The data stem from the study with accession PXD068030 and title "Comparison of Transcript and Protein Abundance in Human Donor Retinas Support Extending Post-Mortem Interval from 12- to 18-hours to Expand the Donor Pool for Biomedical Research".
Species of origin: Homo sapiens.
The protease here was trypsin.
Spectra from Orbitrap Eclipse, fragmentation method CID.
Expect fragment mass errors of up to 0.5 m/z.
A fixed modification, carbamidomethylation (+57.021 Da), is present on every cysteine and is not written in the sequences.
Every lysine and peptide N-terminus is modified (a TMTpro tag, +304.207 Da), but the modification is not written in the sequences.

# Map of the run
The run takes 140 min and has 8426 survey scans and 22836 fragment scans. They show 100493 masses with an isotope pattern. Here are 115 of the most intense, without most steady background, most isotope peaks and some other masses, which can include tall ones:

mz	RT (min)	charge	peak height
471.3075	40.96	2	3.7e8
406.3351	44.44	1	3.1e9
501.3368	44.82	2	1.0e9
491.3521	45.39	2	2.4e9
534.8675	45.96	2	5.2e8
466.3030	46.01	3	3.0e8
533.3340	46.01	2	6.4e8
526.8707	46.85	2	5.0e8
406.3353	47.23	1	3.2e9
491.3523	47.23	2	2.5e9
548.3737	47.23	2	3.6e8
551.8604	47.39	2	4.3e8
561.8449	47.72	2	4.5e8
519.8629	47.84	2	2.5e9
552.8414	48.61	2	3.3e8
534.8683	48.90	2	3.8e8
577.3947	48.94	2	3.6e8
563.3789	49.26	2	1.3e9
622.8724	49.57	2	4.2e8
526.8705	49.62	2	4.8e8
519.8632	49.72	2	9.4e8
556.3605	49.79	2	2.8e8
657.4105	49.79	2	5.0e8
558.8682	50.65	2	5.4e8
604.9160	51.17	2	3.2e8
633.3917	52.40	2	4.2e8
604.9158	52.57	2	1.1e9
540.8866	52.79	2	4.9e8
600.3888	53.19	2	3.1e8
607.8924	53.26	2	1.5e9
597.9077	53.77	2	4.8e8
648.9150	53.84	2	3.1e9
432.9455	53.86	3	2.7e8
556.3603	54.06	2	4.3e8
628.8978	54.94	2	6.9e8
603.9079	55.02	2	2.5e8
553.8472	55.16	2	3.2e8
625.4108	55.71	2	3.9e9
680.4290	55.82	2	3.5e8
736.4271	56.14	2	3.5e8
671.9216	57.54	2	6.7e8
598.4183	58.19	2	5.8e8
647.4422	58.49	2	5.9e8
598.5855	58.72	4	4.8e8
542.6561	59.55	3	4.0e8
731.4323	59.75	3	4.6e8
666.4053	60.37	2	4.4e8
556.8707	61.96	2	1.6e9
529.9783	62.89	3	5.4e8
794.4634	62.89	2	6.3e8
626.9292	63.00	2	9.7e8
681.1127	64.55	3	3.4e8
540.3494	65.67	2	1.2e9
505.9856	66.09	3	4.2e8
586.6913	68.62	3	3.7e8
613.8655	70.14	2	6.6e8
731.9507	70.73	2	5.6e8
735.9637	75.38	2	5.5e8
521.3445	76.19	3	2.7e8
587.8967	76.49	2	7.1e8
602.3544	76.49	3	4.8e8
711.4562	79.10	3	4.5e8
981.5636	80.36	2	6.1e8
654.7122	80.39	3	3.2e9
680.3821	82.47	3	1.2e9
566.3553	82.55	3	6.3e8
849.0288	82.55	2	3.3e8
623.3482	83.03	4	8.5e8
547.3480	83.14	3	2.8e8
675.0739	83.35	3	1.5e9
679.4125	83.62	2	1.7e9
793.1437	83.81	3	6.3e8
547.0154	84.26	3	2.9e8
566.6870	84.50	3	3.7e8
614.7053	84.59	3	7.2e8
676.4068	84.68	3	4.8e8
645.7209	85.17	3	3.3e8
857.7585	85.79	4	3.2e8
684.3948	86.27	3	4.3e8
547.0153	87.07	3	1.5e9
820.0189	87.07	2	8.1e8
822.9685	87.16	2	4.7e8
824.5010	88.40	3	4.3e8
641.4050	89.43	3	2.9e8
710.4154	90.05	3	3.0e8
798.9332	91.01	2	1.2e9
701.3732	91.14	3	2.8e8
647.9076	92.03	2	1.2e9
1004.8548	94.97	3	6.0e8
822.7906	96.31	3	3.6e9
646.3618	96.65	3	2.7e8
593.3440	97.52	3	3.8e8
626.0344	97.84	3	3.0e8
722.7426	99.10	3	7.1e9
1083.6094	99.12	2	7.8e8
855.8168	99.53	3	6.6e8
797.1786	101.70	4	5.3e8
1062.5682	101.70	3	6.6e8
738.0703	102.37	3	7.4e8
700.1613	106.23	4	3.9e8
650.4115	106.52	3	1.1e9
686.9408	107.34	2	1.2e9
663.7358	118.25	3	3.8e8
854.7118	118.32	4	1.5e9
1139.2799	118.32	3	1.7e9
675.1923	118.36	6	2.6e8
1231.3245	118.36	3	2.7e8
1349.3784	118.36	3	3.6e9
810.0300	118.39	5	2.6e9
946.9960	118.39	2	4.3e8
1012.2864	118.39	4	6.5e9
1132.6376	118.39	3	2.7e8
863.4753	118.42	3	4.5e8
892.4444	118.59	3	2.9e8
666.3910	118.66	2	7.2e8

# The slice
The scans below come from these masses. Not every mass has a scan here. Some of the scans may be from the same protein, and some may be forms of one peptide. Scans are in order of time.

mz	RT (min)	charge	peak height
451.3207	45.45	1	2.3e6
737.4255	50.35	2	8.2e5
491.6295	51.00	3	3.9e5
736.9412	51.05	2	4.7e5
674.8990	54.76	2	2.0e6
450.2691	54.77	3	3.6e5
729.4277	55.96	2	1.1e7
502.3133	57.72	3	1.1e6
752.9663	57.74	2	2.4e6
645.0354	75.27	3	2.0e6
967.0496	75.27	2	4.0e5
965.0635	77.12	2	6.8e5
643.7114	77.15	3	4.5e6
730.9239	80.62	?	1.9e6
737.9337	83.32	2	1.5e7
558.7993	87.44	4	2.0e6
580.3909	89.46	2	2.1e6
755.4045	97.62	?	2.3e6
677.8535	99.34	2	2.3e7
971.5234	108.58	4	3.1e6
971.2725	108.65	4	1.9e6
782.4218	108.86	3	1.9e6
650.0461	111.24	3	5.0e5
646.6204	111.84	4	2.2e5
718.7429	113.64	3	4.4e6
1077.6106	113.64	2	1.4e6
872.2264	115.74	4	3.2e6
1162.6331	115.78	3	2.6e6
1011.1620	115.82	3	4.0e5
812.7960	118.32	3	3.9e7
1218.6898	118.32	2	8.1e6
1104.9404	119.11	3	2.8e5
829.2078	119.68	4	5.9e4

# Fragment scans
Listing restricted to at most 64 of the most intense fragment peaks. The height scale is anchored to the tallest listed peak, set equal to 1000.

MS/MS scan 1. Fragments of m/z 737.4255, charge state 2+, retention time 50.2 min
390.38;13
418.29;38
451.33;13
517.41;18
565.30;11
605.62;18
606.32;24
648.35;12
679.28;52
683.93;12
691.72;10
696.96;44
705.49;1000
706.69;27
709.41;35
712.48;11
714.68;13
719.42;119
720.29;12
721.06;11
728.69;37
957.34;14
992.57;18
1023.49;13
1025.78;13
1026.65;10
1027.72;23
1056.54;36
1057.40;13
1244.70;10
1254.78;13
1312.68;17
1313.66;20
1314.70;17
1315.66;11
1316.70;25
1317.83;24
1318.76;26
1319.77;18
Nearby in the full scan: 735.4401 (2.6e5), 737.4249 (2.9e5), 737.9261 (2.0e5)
Rank 1: IVMNM[Oxidation]NK [highly likely, 85%]
Peak identities: b1 418.29 | y1 451.33 | b6 1023.49 | y6 1056.54 | y6 M+1 1057.40

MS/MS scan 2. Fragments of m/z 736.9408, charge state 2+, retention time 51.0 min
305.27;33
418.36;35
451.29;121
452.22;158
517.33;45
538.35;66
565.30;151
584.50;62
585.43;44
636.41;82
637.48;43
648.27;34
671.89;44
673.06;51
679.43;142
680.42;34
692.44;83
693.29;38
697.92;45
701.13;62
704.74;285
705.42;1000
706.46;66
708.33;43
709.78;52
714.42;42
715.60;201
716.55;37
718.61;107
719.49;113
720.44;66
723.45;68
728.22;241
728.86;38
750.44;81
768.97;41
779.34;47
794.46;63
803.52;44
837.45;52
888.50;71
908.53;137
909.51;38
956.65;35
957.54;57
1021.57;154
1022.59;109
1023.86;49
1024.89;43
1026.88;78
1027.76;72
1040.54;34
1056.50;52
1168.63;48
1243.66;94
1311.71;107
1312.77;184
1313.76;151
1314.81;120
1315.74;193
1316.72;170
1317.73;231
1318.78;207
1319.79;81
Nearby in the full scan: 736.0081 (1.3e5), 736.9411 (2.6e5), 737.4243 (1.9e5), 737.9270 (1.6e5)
Rank 1: FLNASANK [almost certain, 99%]
Peak identities: y1 451.29 | b1 452.22 | y2 or b2 565.30 | y3 636.41 | y3 M+1 637.48 | b3 679.43 | b3 M+1 680.42 | y4-H2O 705.42 | y4 723.45 | parent-H2O 2+ 728.22 | b4 750.44 | y5 794.46 | b5 837.45 | y6 or b6 908.53 | y7 1021.57 | b7 1022.59

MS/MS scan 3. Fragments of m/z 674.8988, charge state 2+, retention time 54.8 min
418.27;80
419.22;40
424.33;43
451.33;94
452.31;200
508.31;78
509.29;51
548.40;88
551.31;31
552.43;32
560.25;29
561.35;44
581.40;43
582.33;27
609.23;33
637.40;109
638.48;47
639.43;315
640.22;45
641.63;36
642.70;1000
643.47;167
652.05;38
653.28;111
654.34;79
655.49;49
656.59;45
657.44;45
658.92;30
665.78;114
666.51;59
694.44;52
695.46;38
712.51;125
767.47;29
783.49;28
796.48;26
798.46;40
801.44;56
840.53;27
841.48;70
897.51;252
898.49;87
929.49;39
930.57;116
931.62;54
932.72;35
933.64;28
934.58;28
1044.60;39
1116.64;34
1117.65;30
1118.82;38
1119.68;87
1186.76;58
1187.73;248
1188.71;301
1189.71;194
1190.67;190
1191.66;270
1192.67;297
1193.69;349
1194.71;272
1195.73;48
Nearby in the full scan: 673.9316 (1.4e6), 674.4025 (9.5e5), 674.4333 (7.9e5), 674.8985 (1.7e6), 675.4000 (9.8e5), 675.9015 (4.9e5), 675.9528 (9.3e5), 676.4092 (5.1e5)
Rank 1: FGQGFGK [almost certain, 99%]
Peak identities: a1 424.33 | y1 451.33 | b1 452.31 | y2 508.31 | b2 509.29 | b3 637.40 | parent-H2O 2+ 665.78 | b4 694.44 | y4 712.51 | y5 840.53 | b5 841.48 | y6 897.51 | b6 898.49

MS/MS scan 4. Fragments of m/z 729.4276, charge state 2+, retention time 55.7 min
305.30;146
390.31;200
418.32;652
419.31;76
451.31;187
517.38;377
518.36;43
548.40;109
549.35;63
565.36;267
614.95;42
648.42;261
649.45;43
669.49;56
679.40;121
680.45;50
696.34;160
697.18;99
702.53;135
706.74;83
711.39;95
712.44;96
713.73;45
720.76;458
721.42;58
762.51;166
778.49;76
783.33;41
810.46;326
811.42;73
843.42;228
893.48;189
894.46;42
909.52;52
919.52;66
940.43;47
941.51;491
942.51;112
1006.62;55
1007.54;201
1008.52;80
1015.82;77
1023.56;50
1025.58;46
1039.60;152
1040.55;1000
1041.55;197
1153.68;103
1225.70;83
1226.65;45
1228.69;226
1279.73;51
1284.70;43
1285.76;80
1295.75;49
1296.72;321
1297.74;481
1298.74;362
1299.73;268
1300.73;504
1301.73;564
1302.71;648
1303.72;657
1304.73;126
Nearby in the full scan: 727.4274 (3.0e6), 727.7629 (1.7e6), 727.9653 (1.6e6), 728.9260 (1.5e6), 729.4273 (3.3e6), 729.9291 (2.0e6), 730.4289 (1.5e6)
Relative to scan 1, this peptide measures about 16.00 Da lighter. Shared peaks include scan 1's b1 and y1. Moved by the same mass: that scan's b6 to 1007.54, y6 to 1040.55.
Rank 1: IVMNMNK [almost certain, 99%]
Peak identities: a1 390.31 | b1 418.32 | b1 M+1 419.31 | y1 451.31 | b2 517.38 | b2 M+1 518.36 | y2-NH3 548.40 | y2 565.36 | b3 648.42 | b3 M+1 649.45 | y3-NH3 679.40 | y3-NH3 M+1 680.45 | y3 696.34 | parent-H2O 2+ 720.76 | b4 762.51 | y4 810.46 | y4 M+1 811.42 | b5 893.48 | b5 M+1 894.46 | y5 941.51 | y5 M+1 942.51 | b6 1007.54 | b6 M+1 1008.52 | y6-NH3 1023.56 | y6 1040.55 | y6 M+1 1041.55

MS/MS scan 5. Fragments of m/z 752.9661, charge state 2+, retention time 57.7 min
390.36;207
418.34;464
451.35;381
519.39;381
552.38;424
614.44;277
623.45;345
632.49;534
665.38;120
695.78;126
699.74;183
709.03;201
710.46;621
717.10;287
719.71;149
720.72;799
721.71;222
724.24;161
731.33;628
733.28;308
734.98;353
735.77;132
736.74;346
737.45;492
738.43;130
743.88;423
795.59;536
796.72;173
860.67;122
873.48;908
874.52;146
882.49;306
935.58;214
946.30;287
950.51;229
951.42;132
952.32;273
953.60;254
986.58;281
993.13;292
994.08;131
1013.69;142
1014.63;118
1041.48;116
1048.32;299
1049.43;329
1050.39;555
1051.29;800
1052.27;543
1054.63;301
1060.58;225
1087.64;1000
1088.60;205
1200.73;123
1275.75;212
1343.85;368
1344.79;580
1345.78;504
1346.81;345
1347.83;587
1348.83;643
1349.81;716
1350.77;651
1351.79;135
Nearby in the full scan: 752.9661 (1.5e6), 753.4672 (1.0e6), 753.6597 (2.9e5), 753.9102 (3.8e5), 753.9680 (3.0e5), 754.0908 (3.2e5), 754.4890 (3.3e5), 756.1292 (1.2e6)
Rank 1: LTIYSATK [almost certain, 99%]
Peak identities: a1 390.36 | b1 418.34 | y1 451.35 | b2 519.39 | y2 552.38 | b3-H2O 614.44 | y3 623.45 | b3 632.49 | y4 710.46 | parent-H2O 2+ 743.88 | b4 795.59 | b4 M+1 796.72 | y5 873.48 | y5 M+1 874.52 | b5 882.49 | b6-H2O 935.58 | b6 953.60 | y6 986.58 | b7 1054.63 | y7 1087.64 | y7 M+1 1088.60

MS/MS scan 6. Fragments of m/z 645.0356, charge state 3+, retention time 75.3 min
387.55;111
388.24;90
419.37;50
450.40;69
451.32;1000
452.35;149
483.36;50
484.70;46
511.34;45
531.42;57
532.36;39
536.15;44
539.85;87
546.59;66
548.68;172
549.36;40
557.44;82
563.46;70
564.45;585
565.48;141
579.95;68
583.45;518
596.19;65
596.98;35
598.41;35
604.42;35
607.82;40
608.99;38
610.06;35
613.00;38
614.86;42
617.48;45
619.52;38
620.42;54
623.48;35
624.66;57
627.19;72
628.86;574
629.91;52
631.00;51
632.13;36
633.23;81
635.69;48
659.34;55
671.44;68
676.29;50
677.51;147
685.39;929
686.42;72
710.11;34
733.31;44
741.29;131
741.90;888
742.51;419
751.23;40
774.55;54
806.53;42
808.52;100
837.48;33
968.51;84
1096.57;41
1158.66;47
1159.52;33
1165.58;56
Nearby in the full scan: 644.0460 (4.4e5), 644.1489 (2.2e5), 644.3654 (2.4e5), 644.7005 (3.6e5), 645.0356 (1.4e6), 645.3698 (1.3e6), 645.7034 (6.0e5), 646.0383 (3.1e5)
Rank 1: ILNYCQCLLK [almost certain, 99%]
Peak identities: y1 451.32 | y1 M+1 452.35 | y5 2+ 483.36 | b2 531.42 | b6-H2O 2+ 539.85 | b6 2+ 548.68 | y6 2+ 563.46 | y2 564.45 | y2 M+1 565.48 | a3 617.48 | b7 2+ 628.86 | y3 677.51 | b8 2+ 685.39 | b9 2+ 741.90 | b4 808.52 | y4 837.48 | b5 968.51 | b6 1096.57

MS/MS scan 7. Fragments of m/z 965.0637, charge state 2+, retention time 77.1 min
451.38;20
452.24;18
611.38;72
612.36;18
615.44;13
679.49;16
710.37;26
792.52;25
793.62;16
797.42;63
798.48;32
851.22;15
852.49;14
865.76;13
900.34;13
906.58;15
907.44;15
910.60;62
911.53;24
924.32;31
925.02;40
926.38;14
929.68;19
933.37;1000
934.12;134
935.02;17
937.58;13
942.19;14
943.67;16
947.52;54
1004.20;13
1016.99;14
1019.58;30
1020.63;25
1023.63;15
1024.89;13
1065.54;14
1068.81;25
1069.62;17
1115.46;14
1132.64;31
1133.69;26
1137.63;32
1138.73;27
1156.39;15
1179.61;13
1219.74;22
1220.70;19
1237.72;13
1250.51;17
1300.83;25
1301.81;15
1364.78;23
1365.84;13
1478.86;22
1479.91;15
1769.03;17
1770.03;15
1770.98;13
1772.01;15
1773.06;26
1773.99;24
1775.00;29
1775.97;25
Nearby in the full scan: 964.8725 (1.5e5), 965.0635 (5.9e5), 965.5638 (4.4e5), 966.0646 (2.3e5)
Rank 1: M[Oxidation]ININILSVCK [almost certain, 99%]
Peak identities: y1 451.38 | y2 611.38 | y2 M+1 612.36 | y3 710.37 | b4 792.52 | b4 M+1 793.62 | y4 797.42 | y4 M+1 798.48 | y5 910.60 | y5 M+1 911.53 | b6 1019.58 | b7 1132.64 | b7 M+1 1133.69 | y7 1137.63 | y7 M+1 1138.73 | b8 1219.74 | b8 M+1 1220.70 | b9-H2O 1300.83 | y9 1364.78 | y9 M+1 1365.84 | b10 1478.86 | b10 M+1 1479.91

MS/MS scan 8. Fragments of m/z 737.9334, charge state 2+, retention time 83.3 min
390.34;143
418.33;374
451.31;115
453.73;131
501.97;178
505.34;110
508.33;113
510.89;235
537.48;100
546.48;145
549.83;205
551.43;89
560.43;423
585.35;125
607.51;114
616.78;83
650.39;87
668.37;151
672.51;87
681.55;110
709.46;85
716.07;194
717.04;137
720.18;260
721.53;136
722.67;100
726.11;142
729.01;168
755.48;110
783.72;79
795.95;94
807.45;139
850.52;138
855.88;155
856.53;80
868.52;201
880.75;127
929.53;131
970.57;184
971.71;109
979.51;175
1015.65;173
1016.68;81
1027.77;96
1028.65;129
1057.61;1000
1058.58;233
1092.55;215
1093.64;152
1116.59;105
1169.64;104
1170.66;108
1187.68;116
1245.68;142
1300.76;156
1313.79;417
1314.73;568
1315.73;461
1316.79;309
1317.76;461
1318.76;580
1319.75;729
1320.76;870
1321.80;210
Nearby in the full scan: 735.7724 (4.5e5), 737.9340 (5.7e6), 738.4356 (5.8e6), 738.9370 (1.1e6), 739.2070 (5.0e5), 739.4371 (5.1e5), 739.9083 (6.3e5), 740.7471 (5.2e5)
Rank 1: ISYSLFTALR [almost certain, 99%]
Peak identities: a1 390.34 | b1 418.33 | b2 505.34 | y5 607.51 | b3-H2O 650.39 | b3 668.37 | parent-H2O 2+ 729.01 | b4 755.48 | y7 807.45 | b5-H2O 850.52 | b5 868.52 | y8 970.57 | y8 M+1 971.71 | b6 1015.65 | b6 M+1 1016.68 | y9 1057.61 | y9 M+1 1058.58 | b7 1116.59 | b8-H2O 1169.64 | b8 1187.68 | b9 1300.76

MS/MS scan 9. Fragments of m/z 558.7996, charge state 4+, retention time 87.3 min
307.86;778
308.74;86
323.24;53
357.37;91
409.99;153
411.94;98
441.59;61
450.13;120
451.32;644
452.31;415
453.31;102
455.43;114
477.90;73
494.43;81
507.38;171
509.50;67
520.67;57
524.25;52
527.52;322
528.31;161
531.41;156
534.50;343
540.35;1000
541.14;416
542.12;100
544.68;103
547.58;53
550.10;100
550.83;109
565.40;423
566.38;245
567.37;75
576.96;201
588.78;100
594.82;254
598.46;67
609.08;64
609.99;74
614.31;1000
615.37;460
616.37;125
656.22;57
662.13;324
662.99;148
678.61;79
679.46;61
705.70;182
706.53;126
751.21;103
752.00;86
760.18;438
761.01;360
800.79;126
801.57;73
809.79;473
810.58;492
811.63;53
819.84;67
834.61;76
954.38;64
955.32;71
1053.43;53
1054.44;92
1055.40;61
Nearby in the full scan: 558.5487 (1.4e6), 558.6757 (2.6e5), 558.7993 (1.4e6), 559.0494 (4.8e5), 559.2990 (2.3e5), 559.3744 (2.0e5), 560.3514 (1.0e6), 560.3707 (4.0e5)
Rank 1: unknown

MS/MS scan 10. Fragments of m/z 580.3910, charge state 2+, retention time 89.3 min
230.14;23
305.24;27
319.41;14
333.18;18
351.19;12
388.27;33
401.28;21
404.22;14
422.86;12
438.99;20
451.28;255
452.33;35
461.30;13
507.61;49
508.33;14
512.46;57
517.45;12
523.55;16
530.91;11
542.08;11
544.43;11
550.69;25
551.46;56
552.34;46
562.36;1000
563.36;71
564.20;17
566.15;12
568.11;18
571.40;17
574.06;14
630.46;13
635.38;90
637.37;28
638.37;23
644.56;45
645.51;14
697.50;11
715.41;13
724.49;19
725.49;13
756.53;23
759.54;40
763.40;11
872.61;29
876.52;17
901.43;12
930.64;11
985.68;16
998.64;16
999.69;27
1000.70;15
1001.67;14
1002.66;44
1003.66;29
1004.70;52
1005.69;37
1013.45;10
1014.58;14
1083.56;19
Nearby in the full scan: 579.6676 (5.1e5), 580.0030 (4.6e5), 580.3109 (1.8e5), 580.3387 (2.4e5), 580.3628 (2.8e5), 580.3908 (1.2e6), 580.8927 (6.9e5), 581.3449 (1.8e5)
Rank 1: VLLEILR [more likely than not, 70%] or VLLELLR [less likely, 15%]
Peak identities, assuming the first: y3 401.28 | y4-H2O 512.46 | y6 756.53 | b4 759.54 | b5 872.61

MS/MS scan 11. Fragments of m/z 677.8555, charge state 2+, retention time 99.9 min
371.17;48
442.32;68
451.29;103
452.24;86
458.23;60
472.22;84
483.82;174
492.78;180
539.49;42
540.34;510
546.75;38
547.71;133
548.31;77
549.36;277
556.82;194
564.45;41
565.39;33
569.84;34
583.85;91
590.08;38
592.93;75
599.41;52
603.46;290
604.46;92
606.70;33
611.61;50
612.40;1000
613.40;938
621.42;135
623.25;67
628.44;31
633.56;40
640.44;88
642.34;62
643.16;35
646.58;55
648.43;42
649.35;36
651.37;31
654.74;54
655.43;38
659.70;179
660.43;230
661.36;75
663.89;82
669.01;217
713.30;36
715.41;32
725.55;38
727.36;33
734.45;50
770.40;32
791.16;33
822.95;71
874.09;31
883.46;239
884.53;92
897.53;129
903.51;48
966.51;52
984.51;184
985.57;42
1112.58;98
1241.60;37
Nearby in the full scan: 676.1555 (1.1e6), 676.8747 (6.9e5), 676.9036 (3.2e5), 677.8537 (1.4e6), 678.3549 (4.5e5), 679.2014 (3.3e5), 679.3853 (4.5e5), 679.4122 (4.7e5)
Rank 1: no reliable match

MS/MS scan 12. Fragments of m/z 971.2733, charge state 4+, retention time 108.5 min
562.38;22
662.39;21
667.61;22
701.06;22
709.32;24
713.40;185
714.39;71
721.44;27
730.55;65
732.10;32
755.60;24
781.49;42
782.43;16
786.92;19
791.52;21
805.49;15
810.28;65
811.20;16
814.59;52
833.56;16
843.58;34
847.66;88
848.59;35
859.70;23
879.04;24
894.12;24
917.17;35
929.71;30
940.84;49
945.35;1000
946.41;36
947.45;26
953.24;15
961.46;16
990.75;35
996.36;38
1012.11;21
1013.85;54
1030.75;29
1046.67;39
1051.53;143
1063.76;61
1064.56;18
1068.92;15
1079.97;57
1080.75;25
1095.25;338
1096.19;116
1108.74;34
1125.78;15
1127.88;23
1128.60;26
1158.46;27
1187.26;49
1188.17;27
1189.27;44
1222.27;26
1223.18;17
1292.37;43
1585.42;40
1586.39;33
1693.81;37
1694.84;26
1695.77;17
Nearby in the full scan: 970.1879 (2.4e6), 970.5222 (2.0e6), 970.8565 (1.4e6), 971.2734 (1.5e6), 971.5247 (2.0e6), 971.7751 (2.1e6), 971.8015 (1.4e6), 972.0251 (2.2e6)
Rank 1: ELLMGIFEM[Oxidation]GWEKPSPIQEESIPIALSGR [highly likely, 90%]
Peak identities: y7 713.40 | y7 M+1 714.39 | y14 2+ 755.60 | b4 791.52 | y16 2+ 847.66 | y17 2+ 1063.76 | b13 2+ 1095.25 | b7 1108.74 | b15 2+ 1187.26 | b17 2+ 1292.37 | b22 2+ 1585.42 | y16 1693.81 | y16 M+1 1694.84

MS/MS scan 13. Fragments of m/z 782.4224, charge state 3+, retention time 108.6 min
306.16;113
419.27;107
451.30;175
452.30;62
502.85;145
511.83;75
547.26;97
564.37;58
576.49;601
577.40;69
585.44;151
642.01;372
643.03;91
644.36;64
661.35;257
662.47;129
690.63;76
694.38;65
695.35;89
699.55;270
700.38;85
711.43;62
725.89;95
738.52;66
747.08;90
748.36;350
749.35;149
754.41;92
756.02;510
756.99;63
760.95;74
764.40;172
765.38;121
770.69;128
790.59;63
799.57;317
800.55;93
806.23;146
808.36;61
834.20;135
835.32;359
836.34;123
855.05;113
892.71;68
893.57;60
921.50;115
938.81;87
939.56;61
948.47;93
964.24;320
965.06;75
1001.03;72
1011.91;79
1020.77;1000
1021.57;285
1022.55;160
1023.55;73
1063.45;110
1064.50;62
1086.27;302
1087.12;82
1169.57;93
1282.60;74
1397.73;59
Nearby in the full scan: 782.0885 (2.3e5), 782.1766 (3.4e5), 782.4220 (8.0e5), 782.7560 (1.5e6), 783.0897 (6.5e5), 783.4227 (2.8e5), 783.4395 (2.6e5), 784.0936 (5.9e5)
Rank 1: FLENLTFLDLSSNQLMR [almost certain, 99%]
Peak identities: y2 306.16 | y3 419.27 | b6 2+ 511.83 | y4 547.26 | b7 2+ 585.44 | b8 2+ 642.01 | y5-NH3 644.36 | y5 661.35 | b3 694.38 | b9 2+ 699.55 | b10-H2O 2+ 747.08 | y6 748.36 | y6 M+1 749.35 | b10 2+ 756.02 | b11 2+ 799.57 | b4 808.36 | b12-H2O 2+ 834.20 | y7 835.32 | y7 M+1 836.34 | b5 921.50 | y8 948.47 | b14 2+ 964.24 | b15 2+ 1020.77 | y9 1063.45 | y9 M+1 1064.50 | b16 2+ 1086.27 | b7 1169.57 | b8 1282.60 | b9 1397.73

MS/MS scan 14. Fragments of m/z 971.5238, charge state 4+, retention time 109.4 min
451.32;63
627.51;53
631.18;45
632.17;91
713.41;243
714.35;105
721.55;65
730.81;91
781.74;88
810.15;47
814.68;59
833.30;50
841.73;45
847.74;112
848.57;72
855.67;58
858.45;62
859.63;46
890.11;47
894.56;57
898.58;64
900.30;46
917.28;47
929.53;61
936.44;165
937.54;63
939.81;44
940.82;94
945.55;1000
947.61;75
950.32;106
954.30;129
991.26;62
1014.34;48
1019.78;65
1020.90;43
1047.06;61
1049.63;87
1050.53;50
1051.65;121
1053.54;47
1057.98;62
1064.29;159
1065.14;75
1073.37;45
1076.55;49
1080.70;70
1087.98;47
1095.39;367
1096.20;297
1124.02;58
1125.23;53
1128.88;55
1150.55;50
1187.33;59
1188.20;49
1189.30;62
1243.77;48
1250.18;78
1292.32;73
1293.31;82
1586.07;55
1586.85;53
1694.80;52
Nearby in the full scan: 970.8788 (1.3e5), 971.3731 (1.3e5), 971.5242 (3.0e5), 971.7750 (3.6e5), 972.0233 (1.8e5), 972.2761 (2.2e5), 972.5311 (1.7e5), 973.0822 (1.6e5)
Rank 1: ELLM[Oxidation]GIFEMGWEKPSPIQEESIPIALSGR as its M+1 isotope [less likely, 25%] or ELLMGIFEM[Oxidation]GWEKPSPIQ[Deamidated]EESIPIALSGR [less likely, 10%]
Peak identities, assuming the first: y7 713.41 | y7 M+1 714.35 | y16 2+ 847.74 | b13 2+ 1095.39 | b15 2+ 1187.33 | b17 2+ 1292.32

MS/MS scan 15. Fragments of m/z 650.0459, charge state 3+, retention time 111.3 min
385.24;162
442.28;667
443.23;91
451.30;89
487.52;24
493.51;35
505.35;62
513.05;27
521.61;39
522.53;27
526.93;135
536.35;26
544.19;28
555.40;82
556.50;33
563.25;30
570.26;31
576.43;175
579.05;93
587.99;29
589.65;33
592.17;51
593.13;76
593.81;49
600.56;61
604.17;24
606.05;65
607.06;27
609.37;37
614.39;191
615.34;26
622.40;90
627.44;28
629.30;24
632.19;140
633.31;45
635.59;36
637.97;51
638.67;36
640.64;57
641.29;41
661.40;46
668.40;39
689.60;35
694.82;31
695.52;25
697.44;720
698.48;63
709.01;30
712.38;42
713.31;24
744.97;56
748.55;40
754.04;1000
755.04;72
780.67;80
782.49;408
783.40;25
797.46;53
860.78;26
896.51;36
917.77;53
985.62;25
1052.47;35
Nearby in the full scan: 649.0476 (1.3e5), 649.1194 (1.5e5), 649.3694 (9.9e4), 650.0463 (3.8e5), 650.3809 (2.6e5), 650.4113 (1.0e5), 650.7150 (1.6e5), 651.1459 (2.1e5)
Rank 1: GIFPEGFVELLGPLR [almost certain, 99%]
Peak identities: y3 385.24 | y4 442.28 | y4 M+1 443.23 | b7 2+ 526.93 | y5 555.40 | y5 M+1 556.50 | b8 2+ 576.43 | b3 622.40 | y6 668.40 | b10 2+ 697.44 | b11 2+ 754.04 | b12 2+ 782.49 | y7 797.46 | y8 896.51

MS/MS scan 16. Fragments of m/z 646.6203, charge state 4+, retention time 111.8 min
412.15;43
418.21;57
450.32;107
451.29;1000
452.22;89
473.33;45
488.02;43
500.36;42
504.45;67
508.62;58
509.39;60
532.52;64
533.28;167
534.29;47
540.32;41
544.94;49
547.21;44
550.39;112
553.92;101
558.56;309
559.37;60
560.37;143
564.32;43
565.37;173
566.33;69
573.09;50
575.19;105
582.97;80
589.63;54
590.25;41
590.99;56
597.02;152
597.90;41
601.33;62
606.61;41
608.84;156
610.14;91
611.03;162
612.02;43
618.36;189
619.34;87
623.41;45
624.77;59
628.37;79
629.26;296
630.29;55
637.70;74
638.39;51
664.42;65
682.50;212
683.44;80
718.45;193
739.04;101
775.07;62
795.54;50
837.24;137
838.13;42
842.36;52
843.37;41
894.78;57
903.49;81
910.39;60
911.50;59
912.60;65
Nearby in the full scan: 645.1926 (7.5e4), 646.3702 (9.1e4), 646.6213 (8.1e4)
Rank 1: not identified

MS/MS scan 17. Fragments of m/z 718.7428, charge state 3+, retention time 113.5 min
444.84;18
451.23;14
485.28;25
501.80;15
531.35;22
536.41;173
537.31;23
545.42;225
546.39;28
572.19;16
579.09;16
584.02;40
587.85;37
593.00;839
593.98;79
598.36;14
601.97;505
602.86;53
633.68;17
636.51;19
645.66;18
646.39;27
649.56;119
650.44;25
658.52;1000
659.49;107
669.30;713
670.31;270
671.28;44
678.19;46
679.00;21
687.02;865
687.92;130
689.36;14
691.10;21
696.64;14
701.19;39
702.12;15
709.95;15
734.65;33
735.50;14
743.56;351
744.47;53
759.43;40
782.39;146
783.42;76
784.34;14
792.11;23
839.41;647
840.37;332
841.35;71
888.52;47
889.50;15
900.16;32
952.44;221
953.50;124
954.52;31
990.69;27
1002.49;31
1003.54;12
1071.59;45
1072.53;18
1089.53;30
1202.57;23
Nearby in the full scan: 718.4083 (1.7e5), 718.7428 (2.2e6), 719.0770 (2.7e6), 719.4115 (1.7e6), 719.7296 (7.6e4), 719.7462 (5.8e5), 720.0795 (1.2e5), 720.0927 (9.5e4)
Rank 1: LLDLENSLLGLPSFYR [almost certain, 99%]
Peak identities: y3 485.28 | b2 531.35 | b7 2+ 545.42 | b8-H2O 2+ 593.00 | b8 2+ 601.97 | b3 646.39 | b9-H2O 2+ 649.56 | b9 2+ 658.52 | y5 669.30 | y5 M+1 670.31 | b10 2+ 687.02 | b11 2+ 743.56 | b4 759.43 | y6 782.39 | y6 M+1 783.42 | b12 2+ 792.11 | y7 839.41 | y7 M+1 840.37 | b5 888.52 | b5 M+1 889.50 | y8 952.44 | y8 M+1 953.50 | b15 2+ 990.69 | b6 1002.49 | b6 M+1 1003.54 | b7-H2O 1071.59 | b7-H2O M+1 1072.53 | b7 1089.53 | b8 1202.57

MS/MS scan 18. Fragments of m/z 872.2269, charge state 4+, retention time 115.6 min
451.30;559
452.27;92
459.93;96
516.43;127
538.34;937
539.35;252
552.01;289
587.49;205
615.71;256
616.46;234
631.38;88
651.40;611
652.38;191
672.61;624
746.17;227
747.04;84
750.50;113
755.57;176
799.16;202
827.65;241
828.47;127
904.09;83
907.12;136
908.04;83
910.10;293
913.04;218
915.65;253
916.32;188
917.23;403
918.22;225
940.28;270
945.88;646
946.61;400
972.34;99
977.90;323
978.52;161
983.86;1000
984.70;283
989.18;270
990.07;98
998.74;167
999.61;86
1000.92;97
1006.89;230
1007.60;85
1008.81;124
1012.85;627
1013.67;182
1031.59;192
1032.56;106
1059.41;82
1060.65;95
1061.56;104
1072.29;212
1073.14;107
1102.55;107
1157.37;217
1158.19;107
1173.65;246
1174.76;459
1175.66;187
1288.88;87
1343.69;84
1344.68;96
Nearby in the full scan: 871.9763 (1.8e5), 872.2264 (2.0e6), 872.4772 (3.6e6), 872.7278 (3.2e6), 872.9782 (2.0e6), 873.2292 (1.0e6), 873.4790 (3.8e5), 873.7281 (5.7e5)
Rank 1: NLVSEAIAAGIFNDLGSGSNIDLCVISK [almost certain, 99%]
Peak identities: y1 451.30 | y1 M+1 452.27 | y2 538.34 | y2 M+1 539.35 | b3 631.38 | y3 651.40 | y3 M+1 652.38 | b11 2+ 672.61 | y4 750.50 | y11 2+ 755.57 | y13 2+ 827.65 | b15 2+ 917.23 | b16 2+ 945.88 | b17 2+ 989.18 | y16 2+ 998.74 | b7 1031.59 | b7 M+1 1032.56 | y17 2+ 1072.29 | b8 1102.55 | y19 2+ 1157.37 | b9 1173.65 | b21 2+ 1174.76 | b23 2+ 1288.88 | b11 1343.69

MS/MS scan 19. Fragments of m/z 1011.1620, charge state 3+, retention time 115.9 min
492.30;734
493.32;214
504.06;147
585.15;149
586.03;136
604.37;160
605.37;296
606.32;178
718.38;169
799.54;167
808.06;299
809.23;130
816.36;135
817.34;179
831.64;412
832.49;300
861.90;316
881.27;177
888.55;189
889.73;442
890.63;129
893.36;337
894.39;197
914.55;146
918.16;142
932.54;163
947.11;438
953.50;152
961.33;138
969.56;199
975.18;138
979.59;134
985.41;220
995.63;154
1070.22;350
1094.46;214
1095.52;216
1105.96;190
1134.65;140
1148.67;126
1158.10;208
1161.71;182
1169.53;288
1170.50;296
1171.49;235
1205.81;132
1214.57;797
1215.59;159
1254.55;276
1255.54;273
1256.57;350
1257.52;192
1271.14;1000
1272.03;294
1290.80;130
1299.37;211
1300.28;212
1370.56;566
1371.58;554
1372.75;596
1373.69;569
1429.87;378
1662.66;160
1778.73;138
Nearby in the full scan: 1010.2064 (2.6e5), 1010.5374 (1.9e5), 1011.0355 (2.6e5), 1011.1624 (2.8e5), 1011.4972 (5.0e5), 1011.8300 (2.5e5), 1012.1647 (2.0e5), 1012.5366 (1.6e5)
Rank 1: LSVCELYSNPFYCSCELLGFLR [almost certain, 99%]
Peak identities: y4 492.30 | y4 M+1 493.32 | b3 604.37 | y5 605.37 | y6 718.38 | b11 2+ 808.06 | y13 2+ 831.64 | y14 2+ 888.55 | b12 2+ 889.73 | b5 893.36 | b5 M+1 894.39 | b13 2+ 969.56 | y17 2+ 1070.22 | y9 1094.46 | y18 2+ 1134.65 | b16-H2O 2+ 1148.67 | b7 1169.53 | y19 2+ 1214.57 | y10 1254.55 | y10 M+1 1255.54 | b8 1256.57 | b8 M+1 1257.52 | b9 1370.56 | b9 M+1 1371.58 | b20 2+ 1372.75

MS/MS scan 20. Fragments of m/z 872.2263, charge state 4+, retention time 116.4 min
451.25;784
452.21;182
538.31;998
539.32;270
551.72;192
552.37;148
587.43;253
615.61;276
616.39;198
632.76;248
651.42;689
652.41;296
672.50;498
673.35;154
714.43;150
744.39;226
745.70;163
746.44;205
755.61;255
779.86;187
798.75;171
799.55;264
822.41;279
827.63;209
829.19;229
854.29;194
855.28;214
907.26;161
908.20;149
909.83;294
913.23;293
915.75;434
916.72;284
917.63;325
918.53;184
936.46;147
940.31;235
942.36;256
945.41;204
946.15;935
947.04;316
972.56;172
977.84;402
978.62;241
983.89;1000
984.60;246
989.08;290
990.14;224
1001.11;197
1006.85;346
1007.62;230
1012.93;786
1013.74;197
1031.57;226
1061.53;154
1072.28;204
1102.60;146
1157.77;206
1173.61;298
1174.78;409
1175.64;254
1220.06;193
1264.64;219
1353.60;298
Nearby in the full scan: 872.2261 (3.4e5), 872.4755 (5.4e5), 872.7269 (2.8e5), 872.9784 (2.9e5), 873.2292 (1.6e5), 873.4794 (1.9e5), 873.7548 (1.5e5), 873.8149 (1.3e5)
Same precursor as scan 18. Recurring here: that scan's b17 2+, b21 2+, y1, y2, y3, y11 2+, y13 2+ and y17 2+.
Rank 1: NLVSEAIAAGIFNDLGSGSNIDLCVISK [highly likely, 90%]
Peak identities: y1 451.25 | y1 M+1 452.21 | y2 538.31 | y2 M+1 539.32 | y3 651.42 | y3 M+1 652.41 | b11 2+ 672.50 | y11 2+ 755.61 | y13 2+ 827.63 | b16 2+ 945.41 | b17 2+ 989.08 | b7 1031.57 | y17 2+ 1072.28 | b8 1102.60 | b9 1173.61 | b21 2+ 1174.78

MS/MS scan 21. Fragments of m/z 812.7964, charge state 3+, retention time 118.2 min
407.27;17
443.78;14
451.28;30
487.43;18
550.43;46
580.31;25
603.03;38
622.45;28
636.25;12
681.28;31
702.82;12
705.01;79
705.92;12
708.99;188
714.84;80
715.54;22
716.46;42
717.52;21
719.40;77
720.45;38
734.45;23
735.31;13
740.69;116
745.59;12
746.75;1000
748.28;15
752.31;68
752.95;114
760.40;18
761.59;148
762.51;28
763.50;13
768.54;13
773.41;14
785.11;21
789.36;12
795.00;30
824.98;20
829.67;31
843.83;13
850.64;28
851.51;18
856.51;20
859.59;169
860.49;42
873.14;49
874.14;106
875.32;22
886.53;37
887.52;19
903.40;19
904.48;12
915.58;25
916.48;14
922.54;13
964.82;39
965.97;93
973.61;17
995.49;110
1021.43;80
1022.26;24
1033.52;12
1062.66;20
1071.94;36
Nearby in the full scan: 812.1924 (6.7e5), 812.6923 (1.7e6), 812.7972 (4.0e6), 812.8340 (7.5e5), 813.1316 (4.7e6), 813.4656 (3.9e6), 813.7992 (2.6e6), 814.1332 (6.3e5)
Rank 1: GAILNISSGSGM[Oxidation]LPVPLLTIY [highly likely, 90%]
Peak identities: b10 2+ 603.03 | b12 2+ 705.01 | y6 719.40 | y6 M+1 720.45 | b13 2+ 761.59 | b15 2+ 859.59 | b6 886.53 | b6 M+1 887.52 | y8 915.58 | y8 M+1 916.48

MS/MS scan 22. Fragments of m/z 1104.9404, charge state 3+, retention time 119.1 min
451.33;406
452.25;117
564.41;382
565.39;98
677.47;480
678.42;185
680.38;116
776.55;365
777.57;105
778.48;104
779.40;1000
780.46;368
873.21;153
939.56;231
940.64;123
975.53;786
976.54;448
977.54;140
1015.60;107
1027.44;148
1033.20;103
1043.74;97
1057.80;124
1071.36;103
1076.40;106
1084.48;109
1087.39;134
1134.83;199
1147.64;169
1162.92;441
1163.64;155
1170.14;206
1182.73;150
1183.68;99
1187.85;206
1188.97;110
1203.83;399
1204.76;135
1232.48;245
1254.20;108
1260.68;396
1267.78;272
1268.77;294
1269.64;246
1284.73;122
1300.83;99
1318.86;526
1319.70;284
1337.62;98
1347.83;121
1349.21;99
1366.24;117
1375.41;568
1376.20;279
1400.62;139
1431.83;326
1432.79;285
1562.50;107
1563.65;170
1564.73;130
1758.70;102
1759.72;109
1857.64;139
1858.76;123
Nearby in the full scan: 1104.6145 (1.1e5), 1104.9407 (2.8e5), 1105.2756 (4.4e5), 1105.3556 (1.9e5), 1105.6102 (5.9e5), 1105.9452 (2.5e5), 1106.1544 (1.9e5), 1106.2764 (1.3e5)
Rank 1: FDLVPVPTNLYGDFFTGDAYVILK [almost certain, 99%]
Peak identities: y1 451.33 | y2 564.41 | y2 M+1 565.39 | y3 677.47 | y3 M+1 678.42 | b3 680.38 | y4 776.55 | y4 M+1 777.57 | b4 779.40 | b4 M+1 780.46 | y5 939.56 | y5 M+1 940.64 | b6 975.53 | b6 M+1 976.54 | b15 2+ 1015.60 | y8 1182.73 | y8 M+1 1183.68 | b19 2+ 1187.85 | y20 2+ 1267.78 | b21 2+ 1318.86 | b22-H2O 2+ 1366.24 | b22 2+ 1375.41

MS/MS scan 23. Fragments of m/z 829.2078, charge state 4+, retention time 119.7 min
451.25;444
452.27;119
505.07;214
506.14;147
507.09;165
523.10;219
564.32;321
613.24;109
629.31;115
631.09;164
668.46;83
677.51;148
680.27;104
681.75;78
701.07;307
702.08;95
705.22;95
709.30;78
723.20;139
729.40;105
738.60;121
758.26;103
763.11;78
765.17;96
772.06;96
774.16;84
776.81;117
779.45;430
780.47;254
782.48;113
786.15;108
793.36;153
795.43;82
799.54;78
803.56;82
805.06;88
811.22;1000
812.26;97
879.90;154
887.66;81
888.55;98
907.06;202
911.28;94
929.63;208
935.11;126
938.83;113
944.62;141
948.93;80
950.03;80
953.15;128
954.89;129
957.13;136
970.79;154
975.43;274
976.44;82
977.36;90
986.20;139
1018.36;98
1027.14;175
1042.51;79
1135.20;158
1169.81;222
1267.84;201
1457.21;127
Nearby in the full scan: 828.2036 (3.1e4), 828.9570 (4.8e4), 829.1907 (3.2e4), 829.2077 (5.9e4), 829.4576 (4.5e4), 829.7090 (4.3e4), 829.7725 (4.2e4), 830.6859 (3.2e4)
Rank 1: FDLVPVPTNLYGDFFTGDAYVILK as its M+1 isotope [highly likely, 90%]
Peak identities: y1 451.25 | y2 564.32 | y3 677.51 | b3 680.27 | b10 2+ 701.07 | b4 779.45 | b4 M+1 780.47 | b12 2+ 811.22 | y14 2+ 957.13 | b6 975.43 | b6 M+1 976.44 | y18 2+ 1169.81 | y20 2+ 1267.84

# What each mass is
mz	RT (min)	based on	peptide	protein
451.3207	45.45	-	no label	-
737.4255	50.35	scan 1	IVMNM[Oxidation]NK	HSD17B12
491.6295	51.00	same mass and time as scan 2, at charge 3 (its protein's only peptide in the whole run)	FLNASANK	PHLPP1 (rests on one peptide)
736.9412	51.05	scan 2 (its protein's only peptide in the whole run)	FLNASANK	PHLPP1 (rests on one peptide)
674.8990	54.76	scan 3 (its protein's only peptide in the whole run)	FGQGFGK	STEEP1 (rests on one peptide)
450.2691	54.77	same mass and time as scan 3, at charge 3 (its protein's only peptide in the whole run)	FGQGFGK	STEEP1 (rests on one peptide)
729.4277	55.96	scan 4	IVMNMNK	HSD17B12
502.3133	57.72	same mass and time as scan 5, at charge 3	LTIYSATK	HSD17B12
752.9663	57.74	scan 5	LTIYSATK	HSD17B12
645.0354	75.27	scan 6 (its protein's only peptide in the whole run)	ILNYCQCLLK	AIPL1 (rests on one peptide)
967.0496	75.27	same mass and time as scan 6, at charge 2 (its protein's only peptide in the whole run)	ILNYCQCLLK	AIPL1 (rests on one peptide)
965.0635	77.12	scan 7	M[Oxidation]ININILSVCK	HSD17B12
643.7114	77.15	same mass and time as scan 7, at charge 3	M[Oxidation]ININILSVCK	HSD17B12
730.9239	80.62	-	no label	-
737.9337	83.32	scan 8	ISYSLFTALR	HSD17B12
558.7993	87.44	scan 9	no label	-
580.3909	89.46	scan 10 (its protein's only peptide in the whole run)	VLLEILR (I or L uncertain)	KAT8 (or a close relative) (rests on one peptide)
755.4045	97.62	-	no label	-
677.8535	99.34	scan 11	no label	-
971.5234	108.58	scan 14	ELLM[Oxidation]GIFEMGWEKPSPIQEESIPIALSGR as its M+1 isotope (only a guess)	DDX6, if the peptide is right
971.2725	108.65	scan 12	ELLMGIFEM[Oxidation]GWEKPSPIQEESIPIALSGR	DDX6
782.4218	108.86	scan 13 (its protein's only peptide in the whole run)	FLENLTFLDLSSNQLMR	LRIT1 (rests on one peptide)
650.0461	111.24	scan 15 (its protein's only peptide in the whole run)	GIFPEGFVELLGPLR	DNMBP (rests on one peptide)
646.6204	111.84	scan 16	no label	-
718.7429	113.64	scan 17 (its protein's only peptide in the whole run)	LLDLENSLLGLPSFYR	PXK (rests on one peptide)
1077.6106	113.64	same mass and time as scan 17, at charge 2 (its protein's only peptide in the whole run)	LLDLENSLLGLPSFYR	PXK (rests on one peptide)
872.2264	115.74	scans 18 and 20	NLVSEAIAAGIFNDLGSGSNIDLCVISK	PSMB7
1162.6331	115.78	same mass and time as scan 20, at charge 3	NLVSEAIAAGIFNDLGSGSNIDLCVISK	PSMB7
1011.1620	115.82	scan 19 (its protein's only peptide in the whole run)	LSVCELYSNPFYCSCELLGFLR	ELFN1 (rests on one peptide)
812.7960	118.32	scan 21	GAILNISSGSGM[Oxidation]LPVPLLTIY	HSD17B12
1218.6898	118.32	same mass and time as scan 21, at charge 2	GAILNISSGSGM[Oxidation]LPVPLLTIY	HSD17B12
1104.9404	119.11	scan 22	FDLVPVPTNLYGDFFTGDAYVILK	GSN
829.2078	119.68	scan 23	FDLVPVPTNLYGDFFTGDAYVILK as its M+1 isotope	GSN

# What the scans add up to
- Scans 1, 4, 5, 7, 8 and 21: 5 peptides of Very-long-chain 3-oxoacyl-CoA reductase (HSD17B12, Q53GQ0). These scans cover residues 26-35, 157-167, 182-206 and 293-299 of its 312 residues.